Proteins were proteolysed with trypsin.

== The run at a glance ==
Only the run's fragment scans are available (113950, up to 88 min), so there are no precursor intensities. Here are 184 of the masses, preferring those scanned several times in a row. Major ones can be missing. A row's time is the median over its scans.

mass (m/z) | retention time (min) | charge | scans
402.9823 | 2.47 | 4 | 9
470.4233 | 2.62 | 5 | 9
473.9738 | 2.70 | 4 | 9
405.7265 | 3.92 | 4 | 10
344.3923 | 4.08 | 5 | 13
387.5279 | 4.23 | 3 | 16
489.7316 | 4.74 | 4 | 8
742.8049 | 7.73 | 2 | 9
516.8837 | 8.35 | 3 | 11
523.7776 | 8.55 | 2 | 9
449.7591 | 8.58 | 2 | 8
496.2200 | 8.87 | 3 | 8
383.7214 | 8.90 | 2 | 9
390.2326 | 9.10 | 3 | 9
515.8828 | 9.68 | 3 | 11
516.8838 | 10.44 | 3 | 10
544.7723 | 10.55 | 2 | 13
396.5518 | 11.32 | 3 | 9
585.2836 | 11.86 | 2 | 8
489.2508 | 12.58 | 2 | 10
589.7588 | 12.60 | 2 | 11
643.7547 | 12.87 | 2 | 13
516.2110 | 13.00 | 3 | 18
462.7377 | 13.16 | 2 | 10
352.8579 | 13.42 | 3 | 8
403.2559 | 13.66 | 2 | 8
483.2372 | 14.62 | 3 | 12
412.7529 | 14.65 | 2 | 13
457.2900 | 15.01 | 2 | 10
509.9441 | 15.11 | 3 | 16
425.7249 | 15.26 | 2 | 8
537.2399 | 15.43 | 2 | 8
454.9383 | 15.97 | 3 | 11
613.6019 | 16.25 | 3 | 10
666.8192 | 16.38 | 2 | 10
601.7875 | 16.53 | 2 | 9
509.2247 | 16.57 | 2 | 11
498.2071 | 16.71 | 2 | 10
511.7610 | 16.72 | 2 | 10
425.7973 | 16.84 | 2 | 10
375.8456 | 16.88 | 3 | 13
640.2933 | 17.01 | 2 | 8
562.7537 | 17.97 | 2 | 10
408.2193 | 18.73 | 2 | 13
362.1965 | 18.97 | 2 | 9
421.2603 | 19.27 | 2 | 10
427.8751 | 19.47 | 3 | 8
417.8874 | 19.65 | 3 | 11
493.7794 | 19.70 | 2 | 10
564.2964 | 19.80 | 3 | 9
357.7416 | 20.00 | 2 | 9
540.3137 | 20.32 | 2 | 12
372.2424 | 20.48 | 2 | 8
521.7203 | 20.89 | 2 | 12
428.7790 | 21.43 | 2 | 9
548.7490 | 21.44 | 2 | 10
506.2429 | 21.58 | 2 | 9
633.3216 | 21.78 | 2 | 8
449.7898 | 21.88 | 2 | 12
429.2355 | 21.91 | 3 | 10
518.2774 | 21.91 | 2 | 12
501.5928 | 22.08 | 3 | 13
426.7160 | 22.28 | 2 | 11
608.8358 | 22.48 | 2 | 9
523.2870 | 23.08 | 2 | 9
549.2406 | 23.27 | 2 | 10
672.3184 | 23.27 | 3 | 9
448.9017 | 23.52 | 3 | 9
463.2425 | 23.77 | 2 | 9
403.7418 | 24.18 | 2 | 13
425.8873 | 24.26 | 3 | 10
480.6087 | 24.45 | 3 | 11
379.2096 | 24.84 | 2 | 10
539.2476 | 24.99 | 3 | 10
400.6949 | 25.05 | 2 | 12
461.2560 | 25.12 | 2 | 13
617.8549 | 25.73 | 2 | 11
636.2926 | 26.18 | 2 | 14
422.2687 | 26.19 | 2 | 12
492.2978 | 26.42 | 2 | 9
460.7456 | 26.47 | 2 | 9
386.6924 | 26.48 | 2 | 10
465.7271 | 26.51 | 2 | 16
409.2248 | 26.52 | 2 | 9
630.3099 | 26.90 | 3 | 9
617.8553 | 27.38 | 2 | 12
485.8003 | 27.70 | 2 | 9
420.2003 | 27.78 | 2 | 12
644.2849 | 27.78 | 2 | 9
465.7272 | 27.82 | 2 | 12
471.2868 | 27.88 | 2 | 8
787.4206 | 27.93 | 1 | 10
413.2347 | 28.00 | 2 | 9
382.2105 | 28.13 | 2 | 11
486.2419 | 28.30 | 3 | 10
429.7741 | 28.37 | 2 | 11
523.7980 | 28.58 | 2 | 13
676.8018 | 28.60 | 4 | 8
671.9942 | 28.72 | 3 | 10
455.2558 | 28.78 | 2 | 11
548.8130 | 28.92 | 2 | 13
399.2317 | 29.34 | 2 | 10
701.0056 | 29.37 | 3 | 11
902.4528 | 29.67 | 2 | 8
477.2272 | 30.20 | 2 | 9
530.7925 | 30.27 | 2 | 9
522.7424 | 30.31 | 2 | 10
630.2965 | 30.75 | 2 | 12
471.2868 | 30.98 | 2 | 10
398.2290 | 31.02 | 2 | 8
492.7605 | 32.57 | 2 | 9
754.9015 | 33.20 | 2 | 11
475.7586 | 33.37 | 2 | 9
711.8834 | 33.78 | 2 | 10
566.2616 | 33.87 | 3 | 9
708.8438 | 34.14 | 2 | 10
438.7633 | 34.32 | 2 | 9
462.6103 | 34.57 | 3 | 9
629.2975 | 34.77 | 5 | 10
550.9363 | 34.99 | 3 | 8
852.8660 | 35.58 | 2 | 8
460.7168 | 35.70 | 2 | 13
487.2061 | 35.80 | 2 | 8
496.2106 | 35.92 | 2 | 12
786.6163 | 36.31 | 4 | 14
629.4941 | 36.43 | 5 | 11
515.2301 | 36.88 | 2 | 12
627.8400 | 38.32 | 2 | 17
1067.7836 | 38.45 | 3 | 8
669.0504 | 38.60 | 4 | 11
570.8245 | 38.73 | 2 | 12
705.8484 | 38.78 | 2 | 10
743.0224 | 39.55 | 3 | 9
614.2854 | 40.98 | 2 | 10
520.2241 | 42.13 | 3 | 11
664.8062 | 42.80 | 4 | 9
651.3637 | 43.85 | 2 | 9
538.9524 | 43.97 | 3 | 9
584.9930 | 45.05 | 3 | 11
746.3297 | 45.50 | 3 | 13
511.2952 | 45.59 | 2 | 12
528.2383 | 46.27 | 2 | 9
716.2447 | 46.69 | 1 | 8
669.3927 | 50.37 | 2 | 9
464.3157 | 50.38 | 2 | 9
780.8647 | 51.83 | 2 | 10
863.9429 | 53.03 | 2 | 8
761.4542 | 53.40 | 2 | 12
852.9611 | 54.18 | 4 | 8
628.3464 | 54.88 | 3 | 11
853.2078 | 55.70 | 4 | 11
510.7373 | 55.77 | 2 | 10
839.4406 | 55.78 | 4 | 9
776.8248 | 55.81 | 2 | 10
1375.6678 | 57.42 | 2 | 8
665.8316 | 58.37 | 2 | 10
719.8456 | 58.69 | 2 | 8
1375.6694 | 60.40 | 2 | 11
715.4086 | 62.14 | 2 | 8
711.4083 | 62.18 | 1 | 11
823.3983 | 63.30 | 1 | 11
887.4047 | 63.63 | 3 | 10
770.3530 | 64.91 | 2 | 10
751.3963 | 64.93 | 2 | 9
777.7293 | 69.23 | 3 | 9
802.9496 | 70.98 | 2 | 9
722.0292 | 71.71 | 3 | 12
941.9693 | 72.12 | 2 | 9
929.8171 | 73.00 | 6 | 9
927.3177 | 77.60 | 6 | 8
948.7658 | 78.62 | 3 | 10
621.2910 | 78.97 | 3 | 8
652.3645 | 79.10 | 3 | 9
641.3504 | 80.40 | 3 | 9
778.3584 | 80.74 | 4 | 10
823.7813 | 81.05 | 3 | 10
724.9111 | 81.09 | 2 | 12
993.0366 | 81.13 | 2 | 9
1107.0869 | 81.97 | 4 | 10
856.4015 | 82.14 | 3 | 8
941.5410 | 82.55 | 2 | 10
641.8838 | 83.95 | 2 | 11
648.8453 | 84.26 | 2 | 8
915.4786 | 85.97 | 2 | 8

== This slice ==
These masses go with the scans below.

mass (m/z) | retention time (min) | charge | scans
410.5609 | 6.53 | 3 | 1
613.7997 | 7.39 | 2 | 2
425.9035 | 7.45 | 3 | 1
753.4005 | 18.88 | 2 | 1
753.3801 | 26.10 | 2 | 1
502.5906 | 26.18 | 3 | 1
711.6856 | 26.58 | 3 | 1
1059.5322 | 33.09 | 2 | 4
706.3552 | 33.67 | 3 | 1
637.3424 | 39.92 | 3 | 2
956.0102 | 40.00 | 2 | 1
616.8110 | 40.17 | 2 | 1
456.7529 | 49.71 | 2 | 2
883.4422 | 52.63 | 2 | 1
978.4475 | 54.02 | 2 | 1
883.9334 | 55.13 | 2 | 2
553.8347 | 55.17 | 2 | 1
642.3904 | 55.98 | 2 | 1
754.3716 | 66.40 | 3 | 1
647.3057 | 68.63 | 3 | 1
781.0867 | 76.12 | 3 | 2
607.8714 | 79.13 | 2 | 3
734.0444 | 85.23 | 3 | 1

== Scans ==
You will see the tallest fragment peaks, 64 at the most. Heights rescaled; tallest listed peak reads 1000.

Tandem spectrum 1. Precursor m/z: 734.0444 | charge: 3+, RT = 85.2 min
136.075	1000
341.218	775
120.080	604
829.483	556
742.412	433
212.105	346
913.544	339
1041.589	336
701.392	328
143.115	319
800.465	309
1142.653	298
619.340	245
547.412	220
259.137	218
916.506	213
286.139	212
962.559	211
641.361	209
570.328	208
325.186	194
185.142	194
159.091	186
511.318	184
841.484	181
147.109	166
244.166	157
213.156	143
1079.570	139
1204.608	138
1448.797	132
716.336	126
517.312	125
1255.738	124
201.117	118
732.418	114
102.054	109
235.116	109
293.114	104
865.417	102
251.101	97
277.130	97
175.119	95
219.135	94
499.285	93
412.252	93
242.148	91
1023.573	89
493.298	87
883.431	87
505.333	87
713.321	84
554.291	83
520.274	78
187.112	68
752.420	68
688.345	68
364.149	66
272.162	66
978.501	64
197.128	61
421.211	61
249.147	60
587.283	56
Fragment assignments:
mz,ion
244.166,y2
341.218,y3
412.252,y4
499.285,y5
570.328,y6
641.361,y7
742.412,y8
841.484,y9
1204.608,y12
286.139,b3
713.321,b6
883.431,b8
865.417,b8-H2O
978.501,b9-H2O
143.115,a2
272.162,internal-TGL
364.149,internal-YEA
102.054,imm. E
136.075,imm. Y
Peptide call: GLDYYTGLIYEAVTAASAPPK
Certainty: 70%
Lower-ranked matches: GLDYYTGIIYEAVTAASAPPK 30%
Leucine and isoleucine cannot be told apart here.

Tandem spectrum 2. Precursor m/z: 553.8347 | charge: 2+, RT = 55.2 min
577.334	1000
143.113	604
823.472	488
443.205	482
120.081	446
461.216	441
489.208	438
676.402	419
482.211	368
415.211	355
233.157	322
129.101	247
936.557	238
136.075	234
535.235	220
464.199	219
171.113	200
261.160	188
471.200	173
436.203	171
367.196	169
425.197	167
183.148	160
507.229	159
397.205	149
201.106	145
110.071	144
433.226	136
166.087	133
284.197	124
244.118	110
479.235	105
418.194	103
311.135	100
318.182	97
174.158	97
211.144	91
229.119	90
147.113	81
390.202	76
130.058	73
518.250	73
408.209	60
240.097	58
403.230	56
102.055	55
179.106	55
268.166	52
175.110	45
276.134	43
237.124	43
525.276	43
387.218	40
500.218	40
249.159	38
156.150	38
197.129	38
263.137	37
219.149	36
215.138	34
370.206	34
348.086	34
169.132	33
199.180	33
Fragment assignments:
mz,ion
147.113,y1
367.196,y3
577.334,y5
676.402,y6
823.472,y7
936.557,y8
171.113,b2
284.197,b3
129.101,y1-H2O
268.166,internal-PLG
120.081,imm. F
136.075,imm. Y
Peptide call: GIIFVPLGYK
Certainty: 99%
Lower-ranked matches: nothing close

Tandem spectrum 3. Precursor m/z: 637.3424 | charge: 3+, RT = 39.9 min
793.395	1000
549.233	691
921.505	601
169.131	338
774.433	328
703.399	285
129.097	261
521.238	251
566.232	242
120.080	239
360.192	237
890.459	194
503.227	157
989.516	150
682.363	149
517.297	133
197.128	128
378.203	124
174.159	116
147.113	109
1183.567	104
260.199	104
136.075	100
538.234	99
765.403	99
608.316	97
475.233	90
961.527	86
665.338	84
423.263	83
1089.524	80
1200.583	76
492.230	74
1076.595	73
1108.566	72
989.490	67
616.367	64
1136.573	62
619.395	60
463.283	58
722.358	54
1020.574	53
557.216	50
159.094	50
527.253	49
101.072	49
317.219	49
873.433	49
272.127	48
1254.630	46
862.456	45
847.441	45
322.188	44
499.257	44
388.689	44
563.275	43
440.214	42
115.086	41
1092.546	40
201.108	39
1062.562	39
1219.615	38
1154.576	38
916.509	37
Fragment assignments:
mz,ion
147.113,y1
317.219,y3
517.297,y5
616.367,y6
703.399,y7
774.433,y8
921.505,y9
1020.574,y10
608.316,b6
665.338,b7
793.395,b8
989.516,b10
388.689,b8-NH3 2+
101.072,a2
765.403,a8
961.527,a10
197.128,internal-PV
120.080,imm. F
Peptide call: AGQTHLGQPVFASVAEAVK
Certainty: 99%
Lower-ranked matches: nothing close

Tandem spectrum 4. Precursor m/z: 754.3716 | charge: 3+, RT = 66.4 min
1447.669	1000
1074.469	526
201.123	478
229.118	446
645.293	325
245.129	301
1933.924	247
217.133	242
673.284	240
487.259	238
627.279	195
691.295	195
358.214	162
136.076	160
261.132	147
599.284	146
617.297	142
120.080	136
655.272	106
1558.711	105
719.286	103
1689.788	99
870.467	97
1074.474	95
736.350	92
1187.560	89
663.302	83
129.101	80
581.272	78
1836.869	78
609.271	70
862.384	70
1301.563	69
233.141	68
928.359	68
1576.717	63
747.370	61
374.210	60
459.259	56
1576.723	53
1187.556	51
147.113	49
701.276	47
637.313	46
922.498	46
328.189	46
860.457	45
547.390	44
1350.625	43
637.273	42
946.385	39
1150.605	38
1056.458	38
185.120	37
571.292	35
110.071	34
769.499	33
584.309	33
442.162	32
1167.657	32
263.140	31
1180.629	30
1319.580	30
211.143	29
Fragment assignments:
mz,ion
147.113,y1
862.384,y7
1074.469,y9
1187.556,y10
1350.625,y11
1447.669,y12
1576.717,y13
1689.788,y14
1836.869,y15
1933.924,y16
229.118,b2
328.189,b3
129.101,y1-H2O
1056.458,y9-H2O
1558.711,y13-H2O
201.123,a2
211.143,internal-LP
217.133,internal-PF-CO
245.129,internal-PF
358.214,internal-PFL
374.210,internal-PYL
487.259,internal-PFLE
584.309,internal-PFLEP
627.279,internal-PDEER
747.370,internal-PFLEPY
120.080,imm. F
136.076,imm. Y
Peptide call: DLVPFLEPYLPDEERDADK
Certainty: 99%
Lower-ranked matches: nothing close

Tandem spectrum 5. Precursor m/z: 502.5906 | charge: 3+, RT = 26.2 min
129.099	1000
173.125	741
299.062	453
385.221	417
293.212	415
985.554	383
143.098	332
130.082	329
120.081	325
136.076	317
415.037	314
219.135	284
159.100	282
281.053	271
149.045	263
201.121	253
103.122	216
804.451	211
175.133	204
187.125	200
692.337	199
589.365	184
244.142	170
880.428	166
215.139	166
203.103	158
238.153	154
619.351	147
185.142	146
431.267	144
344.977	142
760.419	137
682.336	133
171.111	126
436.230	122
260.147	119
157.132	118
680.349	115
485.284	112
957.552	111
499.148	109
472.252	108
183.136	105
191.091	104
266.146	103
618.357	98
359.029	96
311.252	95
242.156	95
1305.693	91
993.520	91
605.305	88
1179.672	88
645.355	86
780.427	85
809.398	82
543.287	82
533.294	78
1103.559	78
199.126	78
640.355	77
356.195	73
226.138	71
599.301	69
Fragment assignments:
mz,ion
605.305,y5
692.337,y6
436.230,b4
599.301,b5
682.336,b6-H2O
136.076,imm. Y
Peptide call: HNALYTISGQWSK via the M+1 peak
Certainty: 70%
Lower-ranked matches: nothing close

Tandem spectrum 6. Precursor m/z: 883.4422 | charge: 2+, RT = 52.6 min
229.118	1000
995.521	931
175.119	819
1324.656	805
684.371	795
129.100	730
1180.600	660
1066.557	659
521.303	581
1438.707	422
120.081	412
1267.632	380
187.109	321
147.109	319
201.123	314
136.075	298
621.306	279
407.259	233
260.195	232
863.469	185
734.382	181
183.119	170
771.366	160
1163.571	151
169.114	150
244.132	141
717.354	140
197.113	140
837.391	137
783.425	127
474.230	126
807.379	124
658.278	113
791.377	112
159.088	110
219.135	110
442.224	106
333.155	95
Fragment assignments:
mz,ion
260.195,y2
407.259,y3
521.303,y4
684.371,y5
783.425,y6
995.521,y8
1066.557,y9
1180.600,y10
1267.632,y11
1324.656,y12
1438.707,y13
229.118,b2
442.224,b4
771.366,b8
863.469,y7-NH3
1163.571,y10-NH3
201.123,a2
621.306,internal-PVYNF
734.382,internal-PVYNFL
120.081,imm. F
136.075,imm. Y
Peptide call: IDVNGSNADPVYNFLK
Certainty: 98%
Lower-ranked matches: nothing close

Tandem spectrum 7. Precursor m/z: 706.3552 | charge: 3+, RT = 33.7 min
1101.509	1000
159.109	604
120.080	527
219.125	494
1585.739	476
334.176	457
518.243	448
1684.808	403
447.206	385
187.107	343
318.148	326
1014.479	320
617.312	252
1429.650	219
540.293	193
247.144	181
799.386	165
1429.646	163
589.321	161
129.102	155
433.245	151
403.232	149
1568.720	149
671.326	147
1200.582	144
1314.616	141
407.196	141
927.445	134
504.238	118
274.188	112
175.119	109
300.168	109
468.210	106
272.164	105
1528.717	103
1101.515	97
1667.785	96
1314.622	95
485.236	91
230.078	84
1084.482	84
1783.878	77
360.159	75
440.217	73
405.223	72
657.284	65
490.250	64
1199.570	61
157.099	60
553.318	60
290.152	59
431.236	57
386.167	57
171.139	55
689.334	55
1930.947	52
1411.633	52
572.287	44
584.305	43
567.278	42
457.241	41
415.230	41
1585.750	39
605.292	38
Fragment assignments:
mz,ion
175.119,y1
274.188,y2
403.232,y3
540.293,y4
671.326,y5
799.386,y6
927.445,y7
1014.479,y8
1101.509,y9
1200.582,y10
1314.622,y11
1429.650,y12
1528.717,y13
1585.739,y14
1684.808,y15
1783.878,y16
1930.947,y17
187.107,b2
334.176,b3
433.245,b4
1084.482,y9-NH3
1411.633,y12-H2O
1568.720,y14-NH3
1667.785,y15-NH3
415.230,b4-H2O
230.078,internal-DN
247.144,internal-VF
386.167,internal-GVDN
120.080,imm. F
Peptide call: SVFVVGVDNVSSQQMHEVR
Certainty: 99%
Lower-ranked matches: nothing close

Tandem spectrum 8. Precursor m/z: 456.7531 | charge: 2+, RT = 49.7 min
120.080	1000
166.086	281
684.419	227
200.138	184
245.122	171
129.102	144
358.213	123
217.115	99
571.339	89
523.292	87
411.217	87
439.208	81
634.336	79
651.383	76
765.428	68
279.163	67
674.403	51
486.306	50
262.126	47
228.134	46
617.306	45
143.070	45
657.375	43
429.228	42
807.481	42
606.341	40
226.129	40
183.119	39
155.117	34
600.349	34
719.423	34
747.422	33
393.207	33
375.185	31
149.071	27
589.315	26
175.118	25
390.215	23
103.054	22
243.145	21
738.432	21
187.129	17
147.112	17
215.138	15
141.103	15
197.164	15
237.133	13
Fragment assignments:
mz,ion
166.086,y1
523.292,y4
651.383,y5
765.428,y6
390.215,b3
634.336,b5
747.422,b6
617.306,b5-NH3
606.341,a5
719.423,a6
243.145,internal-NK
358.213,internal-PFL
486.306,internal-KPFL
120.080,imm. F
Peptide call: FNKPFLF
Certainty: 98%
Lower-ranked matches: nothing close

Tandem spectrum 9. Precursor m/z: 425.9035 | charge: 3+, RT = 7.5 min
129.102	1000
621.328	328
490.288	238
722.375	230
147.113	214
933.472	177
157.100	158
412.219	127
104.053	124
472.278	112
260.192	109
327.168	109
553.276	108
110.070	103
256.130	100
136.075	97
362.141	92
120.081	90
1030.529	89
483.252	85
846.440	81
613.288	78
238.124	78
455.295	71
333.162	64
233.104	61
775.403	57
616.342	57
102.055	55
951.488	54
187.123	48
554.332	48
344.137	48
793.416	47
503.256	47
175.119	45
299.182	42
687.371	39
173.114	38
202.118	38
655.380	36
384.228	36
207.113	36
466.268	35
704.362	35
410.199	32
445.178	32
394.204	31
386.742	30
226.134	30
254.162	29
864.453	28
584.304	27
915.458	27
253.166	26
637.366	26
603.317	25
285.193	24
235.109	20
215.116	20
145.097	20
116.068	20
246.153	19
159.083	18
Fragment assignments:
mz,ion
147.113,y1
260.192,y2
490.288,y4
621.328,y5
722.375,y6
793.416,y7
864.453,y8
951.488,y9
554.332,b6
655.380,b7
915.458,b9
129.102,y1-H2O
472.278,y4-H2O
603.317,y5-H2O
704.362,y6-H2O
775.403,y7-H2O
846.440,y8-H2O
933.472,y9-H2O
1030.529,y10-H2O
466.268,b5-NH3
637.366,b7-H2O
256.130,internal-PSA
327.168,internal-PSAA
362.141,internal-TME
384.228,internal-KPSA
102.055,imm. E
104.053,imm. M
Peptide call: VKPSAATMETLK
Certainty: 99%
Lower-ranked matches: nothing close

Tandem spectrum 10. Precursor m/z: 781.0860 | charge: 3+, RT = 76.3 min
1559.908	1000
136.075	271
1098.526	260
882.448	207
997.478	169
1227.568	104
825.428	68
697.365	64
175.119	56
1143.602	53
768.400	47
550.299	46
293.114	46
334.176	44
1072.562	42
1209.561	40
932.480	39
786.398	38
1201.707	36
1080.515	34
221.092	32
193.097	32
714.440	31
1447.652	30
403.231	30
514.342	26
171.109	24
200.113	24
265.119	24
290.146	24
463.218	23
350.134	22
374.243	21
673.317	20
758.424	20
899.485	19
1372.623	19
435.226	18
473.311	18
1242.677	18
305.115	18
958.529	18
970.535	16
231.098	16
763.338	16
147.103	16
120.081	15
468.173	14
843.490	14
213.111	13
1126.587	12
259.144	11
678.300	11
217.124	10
Fragment assignments: -
Peptide call: unidentified

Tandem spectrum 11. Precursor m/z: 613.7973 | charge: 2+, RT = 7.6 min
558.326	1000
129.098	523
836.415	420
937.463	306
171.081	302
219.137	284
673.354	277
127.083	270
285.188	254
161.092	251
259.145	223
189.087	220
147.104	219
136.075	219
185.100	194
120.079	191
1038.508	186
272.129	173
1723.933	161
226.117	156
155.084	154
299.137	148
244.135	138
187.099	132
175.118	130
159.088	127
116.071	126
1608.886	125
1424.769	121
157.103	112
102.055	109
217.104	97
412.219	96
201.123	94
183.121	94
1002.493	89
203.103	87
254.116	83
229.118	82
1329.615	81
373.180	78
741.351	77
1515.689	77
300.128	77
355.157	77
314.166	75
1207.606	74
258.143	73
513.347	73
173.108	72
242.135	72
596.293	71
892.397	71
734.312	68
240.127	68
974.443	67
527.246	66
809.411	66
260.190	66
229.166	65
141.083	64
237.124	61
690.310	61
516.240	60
Fragment assignments:
mz,ion
558.326,y5
673.354,y6
836.415,y7
937.463,y8
1038.508,y9
189.087,b2
161.092,a2
299.137,internal-PSN
412.219,internal-PSNI
136.075,imm. Y
Peptide call: TSTTYDPSNIK
Certainty: 99%
Lower-ranked matches: nothing close

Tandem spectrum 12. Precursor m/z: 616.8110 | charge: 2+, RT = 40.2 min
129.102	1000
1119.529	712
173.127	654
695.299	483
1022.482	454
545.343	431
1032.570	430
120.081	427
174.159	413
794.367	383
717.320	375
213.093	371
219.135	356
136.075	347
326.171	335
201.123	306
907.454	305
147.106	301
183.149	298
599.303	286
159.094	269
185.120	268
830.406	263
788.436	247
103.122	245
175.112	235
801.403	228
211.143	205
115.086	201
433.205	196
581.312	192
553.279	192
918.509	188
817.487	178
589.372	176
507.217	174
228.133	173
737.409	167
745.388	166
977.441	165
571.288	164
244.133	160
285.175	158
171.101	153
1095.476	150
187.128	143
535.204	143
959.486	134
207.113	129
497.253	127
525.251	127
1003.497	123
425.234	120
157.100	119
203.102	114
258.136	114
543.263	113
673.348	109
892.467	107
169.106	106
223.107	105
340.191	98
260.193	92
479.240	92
Fragment assignments:
mz,ion
433.205,y4
695.299,y6
794.367,y7
907.454,y8
1022.482,y9
1119.529,y10
211.143,b2
326.171,b3
129.102,y1-H2O
244.133,y2-H2O
183.149,a2
120.081,imm. F
Peptide call: IPDLVFDGNDK
Certainty: 99%
Lower-ranked matches: nothing close

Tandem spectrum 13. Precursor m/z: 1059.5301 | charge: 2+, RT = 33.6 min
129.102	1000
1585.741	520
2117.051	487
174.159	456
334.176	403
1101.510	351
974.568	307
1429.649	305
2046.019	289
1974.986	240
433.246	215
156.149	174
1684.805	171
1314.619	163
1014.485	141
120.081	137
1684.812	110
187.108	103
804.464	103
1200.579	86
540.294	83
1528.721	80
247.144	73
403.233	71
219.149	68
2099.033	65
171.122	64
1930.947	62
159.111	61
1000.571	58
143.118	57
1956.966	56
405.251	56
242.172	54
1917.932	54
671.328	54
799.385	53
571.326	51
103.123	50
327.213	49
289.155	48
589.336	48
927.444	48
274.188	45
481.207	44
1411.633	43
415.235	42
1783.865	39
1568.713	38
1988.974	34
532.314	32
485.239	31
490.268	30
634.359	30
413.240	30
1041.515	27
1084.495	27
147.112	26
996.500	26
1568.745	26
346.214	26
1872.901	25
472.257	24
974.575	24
Fragment assignments:
mz,ion
274.188,y2
403.233,y3
540.294,y4
671.328,y5
799.385,y6
927.444,y7
1014.485,y8
1101.510,y9
1200.579,y10
1314.619,y11
1429.649,y12
1528.721,y13
1585.741,y14
1684.805,y15
1783.865,y16
1930.947,y17
187.108,b2
334.176,b3
433.246,b4
532.314,b5
589.336,b6
1084.495,y9-NH3
1411.633,y12-H2O
1568.713,y14-NH3
415.235,b4-H2O
571.326,b6-H2O
159.111,a2
405.251,a4
2117.051,prec
219.149,internal-VF-CO
247.144,internal-VF
346.214,internal-VFV
120.081,imm. F
Peptide call: SVFVVGVDNVSSQQMHEVR via the M+1 peak
Certainty: 99%
Lower-ranked matches: nothing close

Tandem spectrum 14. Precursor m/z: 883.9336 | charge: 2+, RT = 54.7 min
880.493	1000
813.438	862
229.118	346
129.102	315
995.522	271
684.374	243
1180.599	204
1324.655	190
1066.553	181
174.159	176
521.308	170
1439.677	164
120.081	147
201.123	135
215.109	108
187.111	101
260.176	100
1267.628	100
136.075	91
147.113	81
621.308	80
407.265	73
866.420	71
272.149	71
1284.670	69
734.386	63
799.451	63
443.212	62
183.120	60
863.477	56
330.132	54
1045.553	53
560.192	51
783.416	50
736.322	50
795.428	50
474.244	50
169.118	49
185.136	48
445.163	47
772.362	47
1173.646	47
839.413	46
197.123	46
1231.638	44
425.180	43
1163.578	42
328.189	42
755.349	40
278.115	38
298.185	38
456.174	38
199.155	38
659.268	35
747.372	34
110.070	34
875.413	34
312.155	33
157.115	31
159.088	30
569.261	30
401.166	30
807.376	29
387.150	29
Relative to scan 6, the neutral mass is about 0.98 Da heavier. The peaks in common include scan 6's y3, y4, y5, y8, y9, y10, y11 and y12. Shifted by that mass: that scan's b4 to 443.212, y13 to 1439.677.
Fragment assignments:
mz,ion
147.113,y1
407.265,y3
521.308,y4
684.374,y5
880.493,y7
995.522,y8
1066.553,y9
1180.599,y10
1267.628,y11
1324.655,y12
1439.677,y13
229.118,b2
328.189,b3
443.212,b4
129.102,y1-H2O
863.477,y7-NH3
1163.578,y10-NH3
569.261,b6-H2O
201.123,a2
875.413,prec-NH3 2+
278.115,internal-YN
312.155,internal-DPV
330.132,internal-DVN(+0.98)
387.150,internal-DVN(+0.98)G
425.180,internal-YNF
734.386,internal-PVYNFL
120.081,imm. F
136.075,imm. Y
Peptide call: IDVN(+0.98)GSNADPVYNFLK
Certainty: 99%
Lower-ranked matches: nothing close

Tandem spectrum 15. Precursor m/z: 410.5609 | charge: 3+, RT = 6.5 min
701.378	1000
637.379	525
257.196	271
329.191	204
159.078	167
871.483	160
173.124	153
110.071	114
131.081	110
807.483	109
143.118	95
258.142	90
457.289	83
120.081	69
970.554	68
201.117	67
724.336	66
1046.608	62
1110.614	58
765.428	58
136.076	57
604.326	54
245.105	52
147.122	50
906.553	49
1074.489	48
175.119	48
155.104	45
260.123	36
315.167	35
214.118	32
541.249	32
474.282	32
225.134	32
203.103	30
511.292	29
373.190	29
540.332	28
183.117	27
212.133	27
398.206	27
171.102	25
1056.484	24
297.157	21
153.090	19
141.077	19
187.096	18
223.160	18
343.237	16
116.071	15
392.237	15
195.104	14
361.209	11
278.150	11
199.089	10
Fragment assignments:
mz,ion
175.119,y1
329.191,y3
457.289,y4
604.326,y5
701.378,y6
871.483,y8
970.554,y9
159.078,b2
260.123,b3
637.379,y6-CH4SO
807.483,y8-CH4SO
906.553,y9-CH4SO
1110.614,y11-H2O
398.206,b5-H2O
511.292,b6-H2O
131.081,a2
315.167,internal-GTVG
373.190,internal-PM(+15.99)K
Peptide call: TGTVGIPM(+15.99)KPGR
Certainty: 99%
Lower-ranked matches: nothing close

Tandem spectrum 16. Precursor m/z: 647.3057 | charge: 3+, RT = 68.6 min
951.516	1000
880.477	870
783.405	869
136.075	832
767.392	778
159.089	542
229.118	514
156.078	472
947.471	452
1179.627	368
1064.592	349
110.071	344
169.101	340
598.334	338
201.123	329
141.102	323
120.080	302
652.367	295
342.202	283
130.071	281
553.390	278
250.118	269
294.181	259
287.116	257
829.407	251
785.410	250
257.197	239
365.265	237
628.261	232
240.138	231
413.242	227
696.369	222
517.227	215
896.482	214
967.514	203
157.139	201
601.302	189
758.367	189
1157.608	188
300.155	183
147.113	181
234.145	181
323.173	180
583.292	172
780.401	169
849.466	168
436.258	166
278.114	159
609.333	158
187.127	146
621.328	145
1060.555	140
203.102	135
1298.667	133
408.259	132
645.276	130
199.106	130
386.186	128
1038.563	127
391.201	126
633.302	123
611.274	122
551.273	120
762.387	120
Fragment assignments:
mz,ion
156.078,y1
287.116,y2
386.186,y3
517.227,y4
645.276,y5
758.367,y6
829.407,y7
278.114,b2
391.201,b3
633.302,b5
628.261,y5-NH3
250.118,a2
300.155,internal-EVA
413.242,internal-EVAI
110.071,imm. H
136.075,imm. Y
Peptide call: NYINQYSEVAIQMVMH
Certainty: 99%
Lower-ranked matches: nothing close

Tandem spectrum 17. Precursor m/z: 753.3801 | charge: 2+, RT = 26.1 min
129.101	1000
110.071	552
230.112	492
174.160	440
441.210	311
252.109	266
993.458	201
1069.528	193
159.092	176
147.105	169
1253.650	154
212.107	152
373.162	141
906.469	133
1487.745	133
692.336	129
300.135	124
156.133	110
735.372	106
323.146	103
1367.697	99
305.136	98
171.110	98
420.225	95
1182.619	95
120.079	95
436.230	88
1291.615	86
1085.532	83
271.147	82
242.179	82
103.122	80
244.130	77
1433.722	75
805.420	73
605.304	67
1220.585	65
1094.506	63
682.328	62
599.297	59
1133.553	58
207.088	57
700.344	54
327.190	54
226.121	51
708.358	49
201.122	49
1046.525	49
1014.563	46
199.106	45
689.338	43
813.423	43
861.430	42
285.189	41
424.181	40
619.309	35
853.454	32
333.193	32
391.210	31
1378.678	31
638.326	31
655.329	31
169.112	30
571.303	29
Fragment assignments:
mz,ion
420.225,y3
605.304,y5
692.336,y6
805.420,y7
906.469,y8
1069.528,y9
1182.619,y10
1253.650,y11
1367.697,y12
252.109,b2
323.146,b3
436.230,b4
599.297,b5
700.344,b6
813.423,b7
1085.532,b10
129.101,y1-H2O
305.136,b3-H2O
682.328,b6-H2O
571.303,a5
110.071,imm. H
159.092,imm. W
Peptide call: HNALYTISGQWSK via the M+1 peak
Certainty: 99%
Lower-ranked matches: nothing close

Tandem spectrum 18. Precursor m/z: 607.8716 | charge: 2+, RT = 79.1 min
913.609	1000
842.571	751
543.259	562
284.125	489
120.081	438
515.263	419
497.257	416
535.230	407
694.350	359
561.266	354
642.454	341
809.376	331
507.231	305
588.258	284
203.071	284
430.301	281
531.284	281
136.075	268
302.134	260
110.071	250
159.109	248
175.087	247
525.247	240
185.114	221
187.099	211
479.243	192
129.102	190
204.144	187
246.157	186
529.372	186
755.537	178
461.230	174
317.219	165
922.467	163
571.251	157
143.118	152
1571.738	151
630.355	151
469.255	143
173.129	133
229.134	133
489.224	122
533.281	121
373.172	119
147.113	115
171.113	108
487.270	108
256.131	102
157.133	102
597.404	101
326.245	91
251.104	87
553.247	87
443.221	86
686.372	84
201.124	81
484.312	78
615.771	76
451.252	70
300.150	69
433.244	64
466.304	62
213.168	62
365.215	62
Fragment assignments:
mz,ion
147.113,y1
317.219,y3
430.301,y4
529.372,y5
642.454,y6
755.537,y7
842.571,y8
913.609,y9
302.134,b3
373.172,b4
686.372,b7
129.102,y1-H2O
284.125,b3-H2O
326.245,internal-ILV
Peptide call: DSVASILVLLGK
Certainty: 99%
Lower-ranked matches: nothing close

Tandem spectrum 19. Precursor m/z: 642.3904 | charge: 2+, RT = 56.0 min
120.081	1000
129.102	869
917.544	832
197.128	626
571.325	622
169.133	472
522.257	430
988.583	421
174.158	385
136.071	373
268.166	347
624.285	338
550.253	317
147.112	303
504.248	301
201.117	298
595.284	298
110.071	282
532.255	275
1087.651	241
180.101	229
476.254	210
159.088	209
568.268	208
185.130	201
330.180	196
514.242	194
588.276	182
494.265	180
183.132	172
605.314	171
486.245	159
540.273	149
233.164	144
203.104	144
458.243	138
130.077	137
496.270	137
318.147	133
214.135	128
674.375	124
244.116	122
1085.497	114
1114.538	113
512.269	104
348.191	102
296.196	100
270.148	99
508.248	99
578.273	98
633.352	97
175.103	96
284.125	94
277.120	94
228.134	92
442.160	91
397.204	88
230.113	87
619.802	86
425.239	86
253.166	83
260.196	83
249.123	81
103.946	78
Fragment assignments:
mz,ion
147.112,y1
260.196,y2
917.544,y8
988.583,y9
1087.651,y10
197.128,b2
296.196,b3
129.102,y1-H2O
169.133,a2
268.166,internal-PVA
120.081,imm. F
Peptide call: VPVAPSIVNFIK
Certainty: 90%
Lower-ranked matches: nothing close

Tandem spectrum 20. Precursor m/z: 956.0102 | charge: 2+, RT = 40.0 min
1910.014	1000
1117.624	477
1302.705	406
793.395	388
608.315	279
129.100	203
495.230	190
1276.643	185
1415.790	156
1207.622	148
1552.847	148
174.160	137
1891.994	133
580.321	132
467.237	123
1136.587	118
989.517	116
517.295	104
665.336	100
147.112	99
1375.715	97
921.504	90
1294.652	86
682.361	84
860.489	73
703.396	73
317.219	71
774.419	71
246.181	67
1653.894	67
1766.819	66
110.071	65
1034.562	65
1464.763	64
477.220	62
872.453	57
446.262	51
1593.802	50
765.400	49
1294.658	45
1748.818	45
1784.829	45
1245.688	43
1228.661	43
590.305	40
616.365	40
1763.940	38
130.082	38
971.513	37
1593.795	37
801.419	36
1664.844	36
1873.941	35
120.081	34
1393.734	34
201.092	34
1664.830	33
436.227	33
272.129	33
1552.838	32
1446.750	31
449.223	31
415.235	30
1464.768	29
Fragment assignments:
mz,ion
147.112,y1
246.181,y2
317.219,y3
446.262,y4
517.295,y5
616.365,y6
703.396,y7
921.504,y9
1117.624,y11
1245.688,y12
1302.705,y13
1415.790,y14
1552.847,y15
1653.894,y16
495.230,b5
608.315,b6
665.336,b7
793.395,b8
989.517,b10
1136.587,b11
1207.622,b12
1294.652,b13
1393.734,b14
1464.763,b15
1593.802,b16
1664.844,b17
1228.661,y12-NH3
477.220,b5-H2O
590.305,b6-H2O
971.513,b10-H2O
1276.643,b13-H2O
1375.715,b14-H2O
1446.750,b15-H2O
467.237,a5
580.321,a6
765.400,a8
1910.014,prec
415.235,internal-PVFA
110.071,imm. H
120.081,imm. F
Peptide call: AGQTHLGQPVFASVAEAVK via the M+1 peak
Certainty: 99%
Lower-ranked matches: nothing close

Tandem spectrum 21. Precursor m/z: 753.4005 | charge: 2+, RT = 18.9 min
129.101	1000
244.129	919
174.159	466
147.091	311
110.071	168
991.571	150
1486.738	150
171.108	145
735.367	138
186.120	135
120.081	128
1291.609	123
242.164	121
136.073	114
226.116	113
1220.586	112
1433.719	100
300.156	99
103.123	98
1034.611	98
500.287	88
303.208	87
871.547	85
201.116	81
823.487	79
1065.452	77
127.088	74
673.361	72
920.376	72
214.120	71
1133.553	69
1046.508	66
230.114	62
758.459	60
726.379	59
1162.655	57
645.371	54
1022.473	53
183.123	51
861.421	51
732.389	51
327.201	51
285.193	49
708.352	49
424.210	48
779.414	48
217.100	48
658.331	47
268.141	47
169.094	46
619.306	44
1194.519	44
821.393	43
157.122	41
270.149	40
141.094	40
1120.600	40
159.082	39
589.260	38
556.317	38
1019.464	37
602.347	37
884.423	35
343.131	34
Fragment assignments:
mz,ion
645.371,y5
758.459,y6
871.547,y7
1034.611,y8
1162.655,y9
343.131,b3
136.073,imm. Y
Peptide call: NNNQYLINLDKR via the M+1 peak
Certainty: 45%
Lower-ranked matches: nothing close

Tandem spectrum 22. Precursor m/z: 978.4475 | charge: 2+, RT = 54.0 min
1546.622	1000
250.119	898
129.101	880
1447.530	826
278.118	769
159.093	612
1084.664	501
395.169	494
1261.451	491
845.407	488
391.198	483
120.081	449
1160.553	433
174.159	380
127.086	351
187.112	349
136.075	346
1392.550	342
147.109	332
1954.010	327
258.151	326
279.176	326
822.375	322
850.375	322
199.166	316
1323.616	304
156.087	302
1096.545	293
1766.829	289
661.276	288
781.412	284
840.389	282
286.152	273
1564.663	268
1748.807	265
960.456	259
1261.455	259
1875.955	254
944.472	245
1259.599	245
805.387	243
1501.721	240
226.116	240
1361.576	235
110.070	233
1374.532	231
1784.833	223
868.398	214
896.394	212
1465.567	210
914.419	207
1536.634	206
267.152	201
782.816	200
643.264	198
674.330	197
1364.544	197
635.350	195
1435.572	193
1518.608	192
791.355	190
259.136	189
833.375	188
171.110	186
Fragment assignments:
mz,ion
661.276,y5
845.407,y7
944.472,y8
1160.553,y10
1323.616,y11
278.118,b2
391.198,b3
781.412,y7-CH4SO
1501.721,y13-CH4SO
250.119,a2
110.070,imm. H
136.075,imm. Y
Peptide call: NYINQYSEVAIQM(+15.99)VMH
Certainty: 50%
Lower-ranked matches: NYINQYSEVAIQMVM(+15.99)H 35%
Same sequence; the site is what is uncertain.

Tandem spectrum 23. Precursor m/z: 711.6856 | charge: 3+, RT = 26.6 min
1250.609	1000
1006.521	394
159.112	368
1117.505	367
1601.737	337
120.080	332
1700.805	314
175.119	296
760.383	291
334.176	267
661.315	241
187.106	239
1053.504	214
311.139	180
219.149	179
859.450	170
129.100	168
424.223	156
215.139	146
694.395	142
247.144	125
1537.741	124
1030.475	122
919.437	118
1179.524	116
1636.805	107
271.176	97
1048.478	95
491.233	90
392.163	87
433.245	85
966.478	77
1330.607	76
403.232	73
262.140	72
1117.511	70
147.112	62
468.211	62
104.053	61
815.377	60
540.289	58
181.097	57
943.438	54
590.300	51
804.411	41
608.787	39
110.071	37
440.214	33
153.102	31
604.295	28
Against scan 7, the neutral mass is about 15.99 Da heavier. Recurring here: scan 7's b2, b3, b4, y1, y3 and y4. Shifted by that mass: scan 7's y6 to 815.377, y7 to 943.438, y8 to 1030.475, y9 to 1117.505, y11 to 1330.607.
Fragment assignments:
mz,ion
175.119,y1
403.232,y3
540.289,y4
815.377,y6
943.438,y7
1030.475,y8
1117.505,y9
608.787,y10 2+
1330.607,y11
1601.737,y14
1700.805,y15
187.106,b2
334.176,b3
433.245,b4
966.478,y8-CH4SO
1053.504,y9-CH4SO
1537.741,y14-CH4SO
1636.805,y15-CH4SO
159.112,a2
219.149,internal-VF-CO
247.144,internal-VF
104.053,imm. M
110.071,imm. H
120.080,imm. F
Peptide call: SVFVVGVDNVSSQQM(+15.99)HEVR
Certainty: 99%
Lower-ranked matches: nothing close

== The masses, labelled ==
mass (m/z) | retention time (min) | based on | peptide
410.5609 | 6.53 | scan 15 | TGTVGIPM(+15.99)KPGR
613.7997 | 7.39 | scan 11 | TSTTYDPSNIK
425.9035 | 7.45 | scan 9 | VKPSAATMETLK
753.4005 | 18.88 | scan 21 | NNNQYLINLDKR via the M+1 peak (only a guess)
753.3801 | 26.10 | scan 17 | HNALYTISGQWSK via the M+1 peak
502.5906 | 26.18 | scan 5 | HNALYTISGQWSK via the M+1 peak (uncertain)
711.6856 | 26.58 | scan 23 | SVFVVGVDNVSSQQM(+15.99)HEVR
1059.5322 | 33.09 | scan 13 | SVFVVGVDNVSSQQMHEVR via the M+1 peak
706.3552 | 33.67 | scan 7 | SVFVVGVDNVSSQQMHEVR
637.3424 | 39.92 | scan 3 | AGQTHLGQPVFASVAEAVK
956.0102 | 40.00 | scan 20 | AGQTHLGQPVFASVAEAVK via the M+1 peak
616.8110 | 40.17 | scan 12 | IPDLVFDGNDK
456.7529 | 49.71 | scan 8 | FNKPFLF
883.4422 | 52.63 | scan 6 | IDVNGSNADPVYNFLK
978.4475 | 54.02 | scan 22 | NYINQYSEVAIQM(+15.99)VMH (site uncertain)
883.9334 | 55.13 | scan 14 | IDVN(+0.98)GSNADPVYNFLK
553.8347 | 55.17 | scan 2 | GIIFVPLGYK
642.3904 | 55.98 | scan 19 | VPVAPSIVNFIK
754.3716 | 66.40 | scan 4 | DLVPFLEPYLPDEERDADK
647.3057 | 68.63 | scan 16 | NYINQYSEVAIQMVMH
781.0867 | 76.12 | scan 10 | unknown
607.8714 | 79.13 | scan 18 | DSVASILVLLGK
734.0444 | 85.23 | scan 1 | GLDYYTGLIYEAVTAASAPPK (I or L uncertain)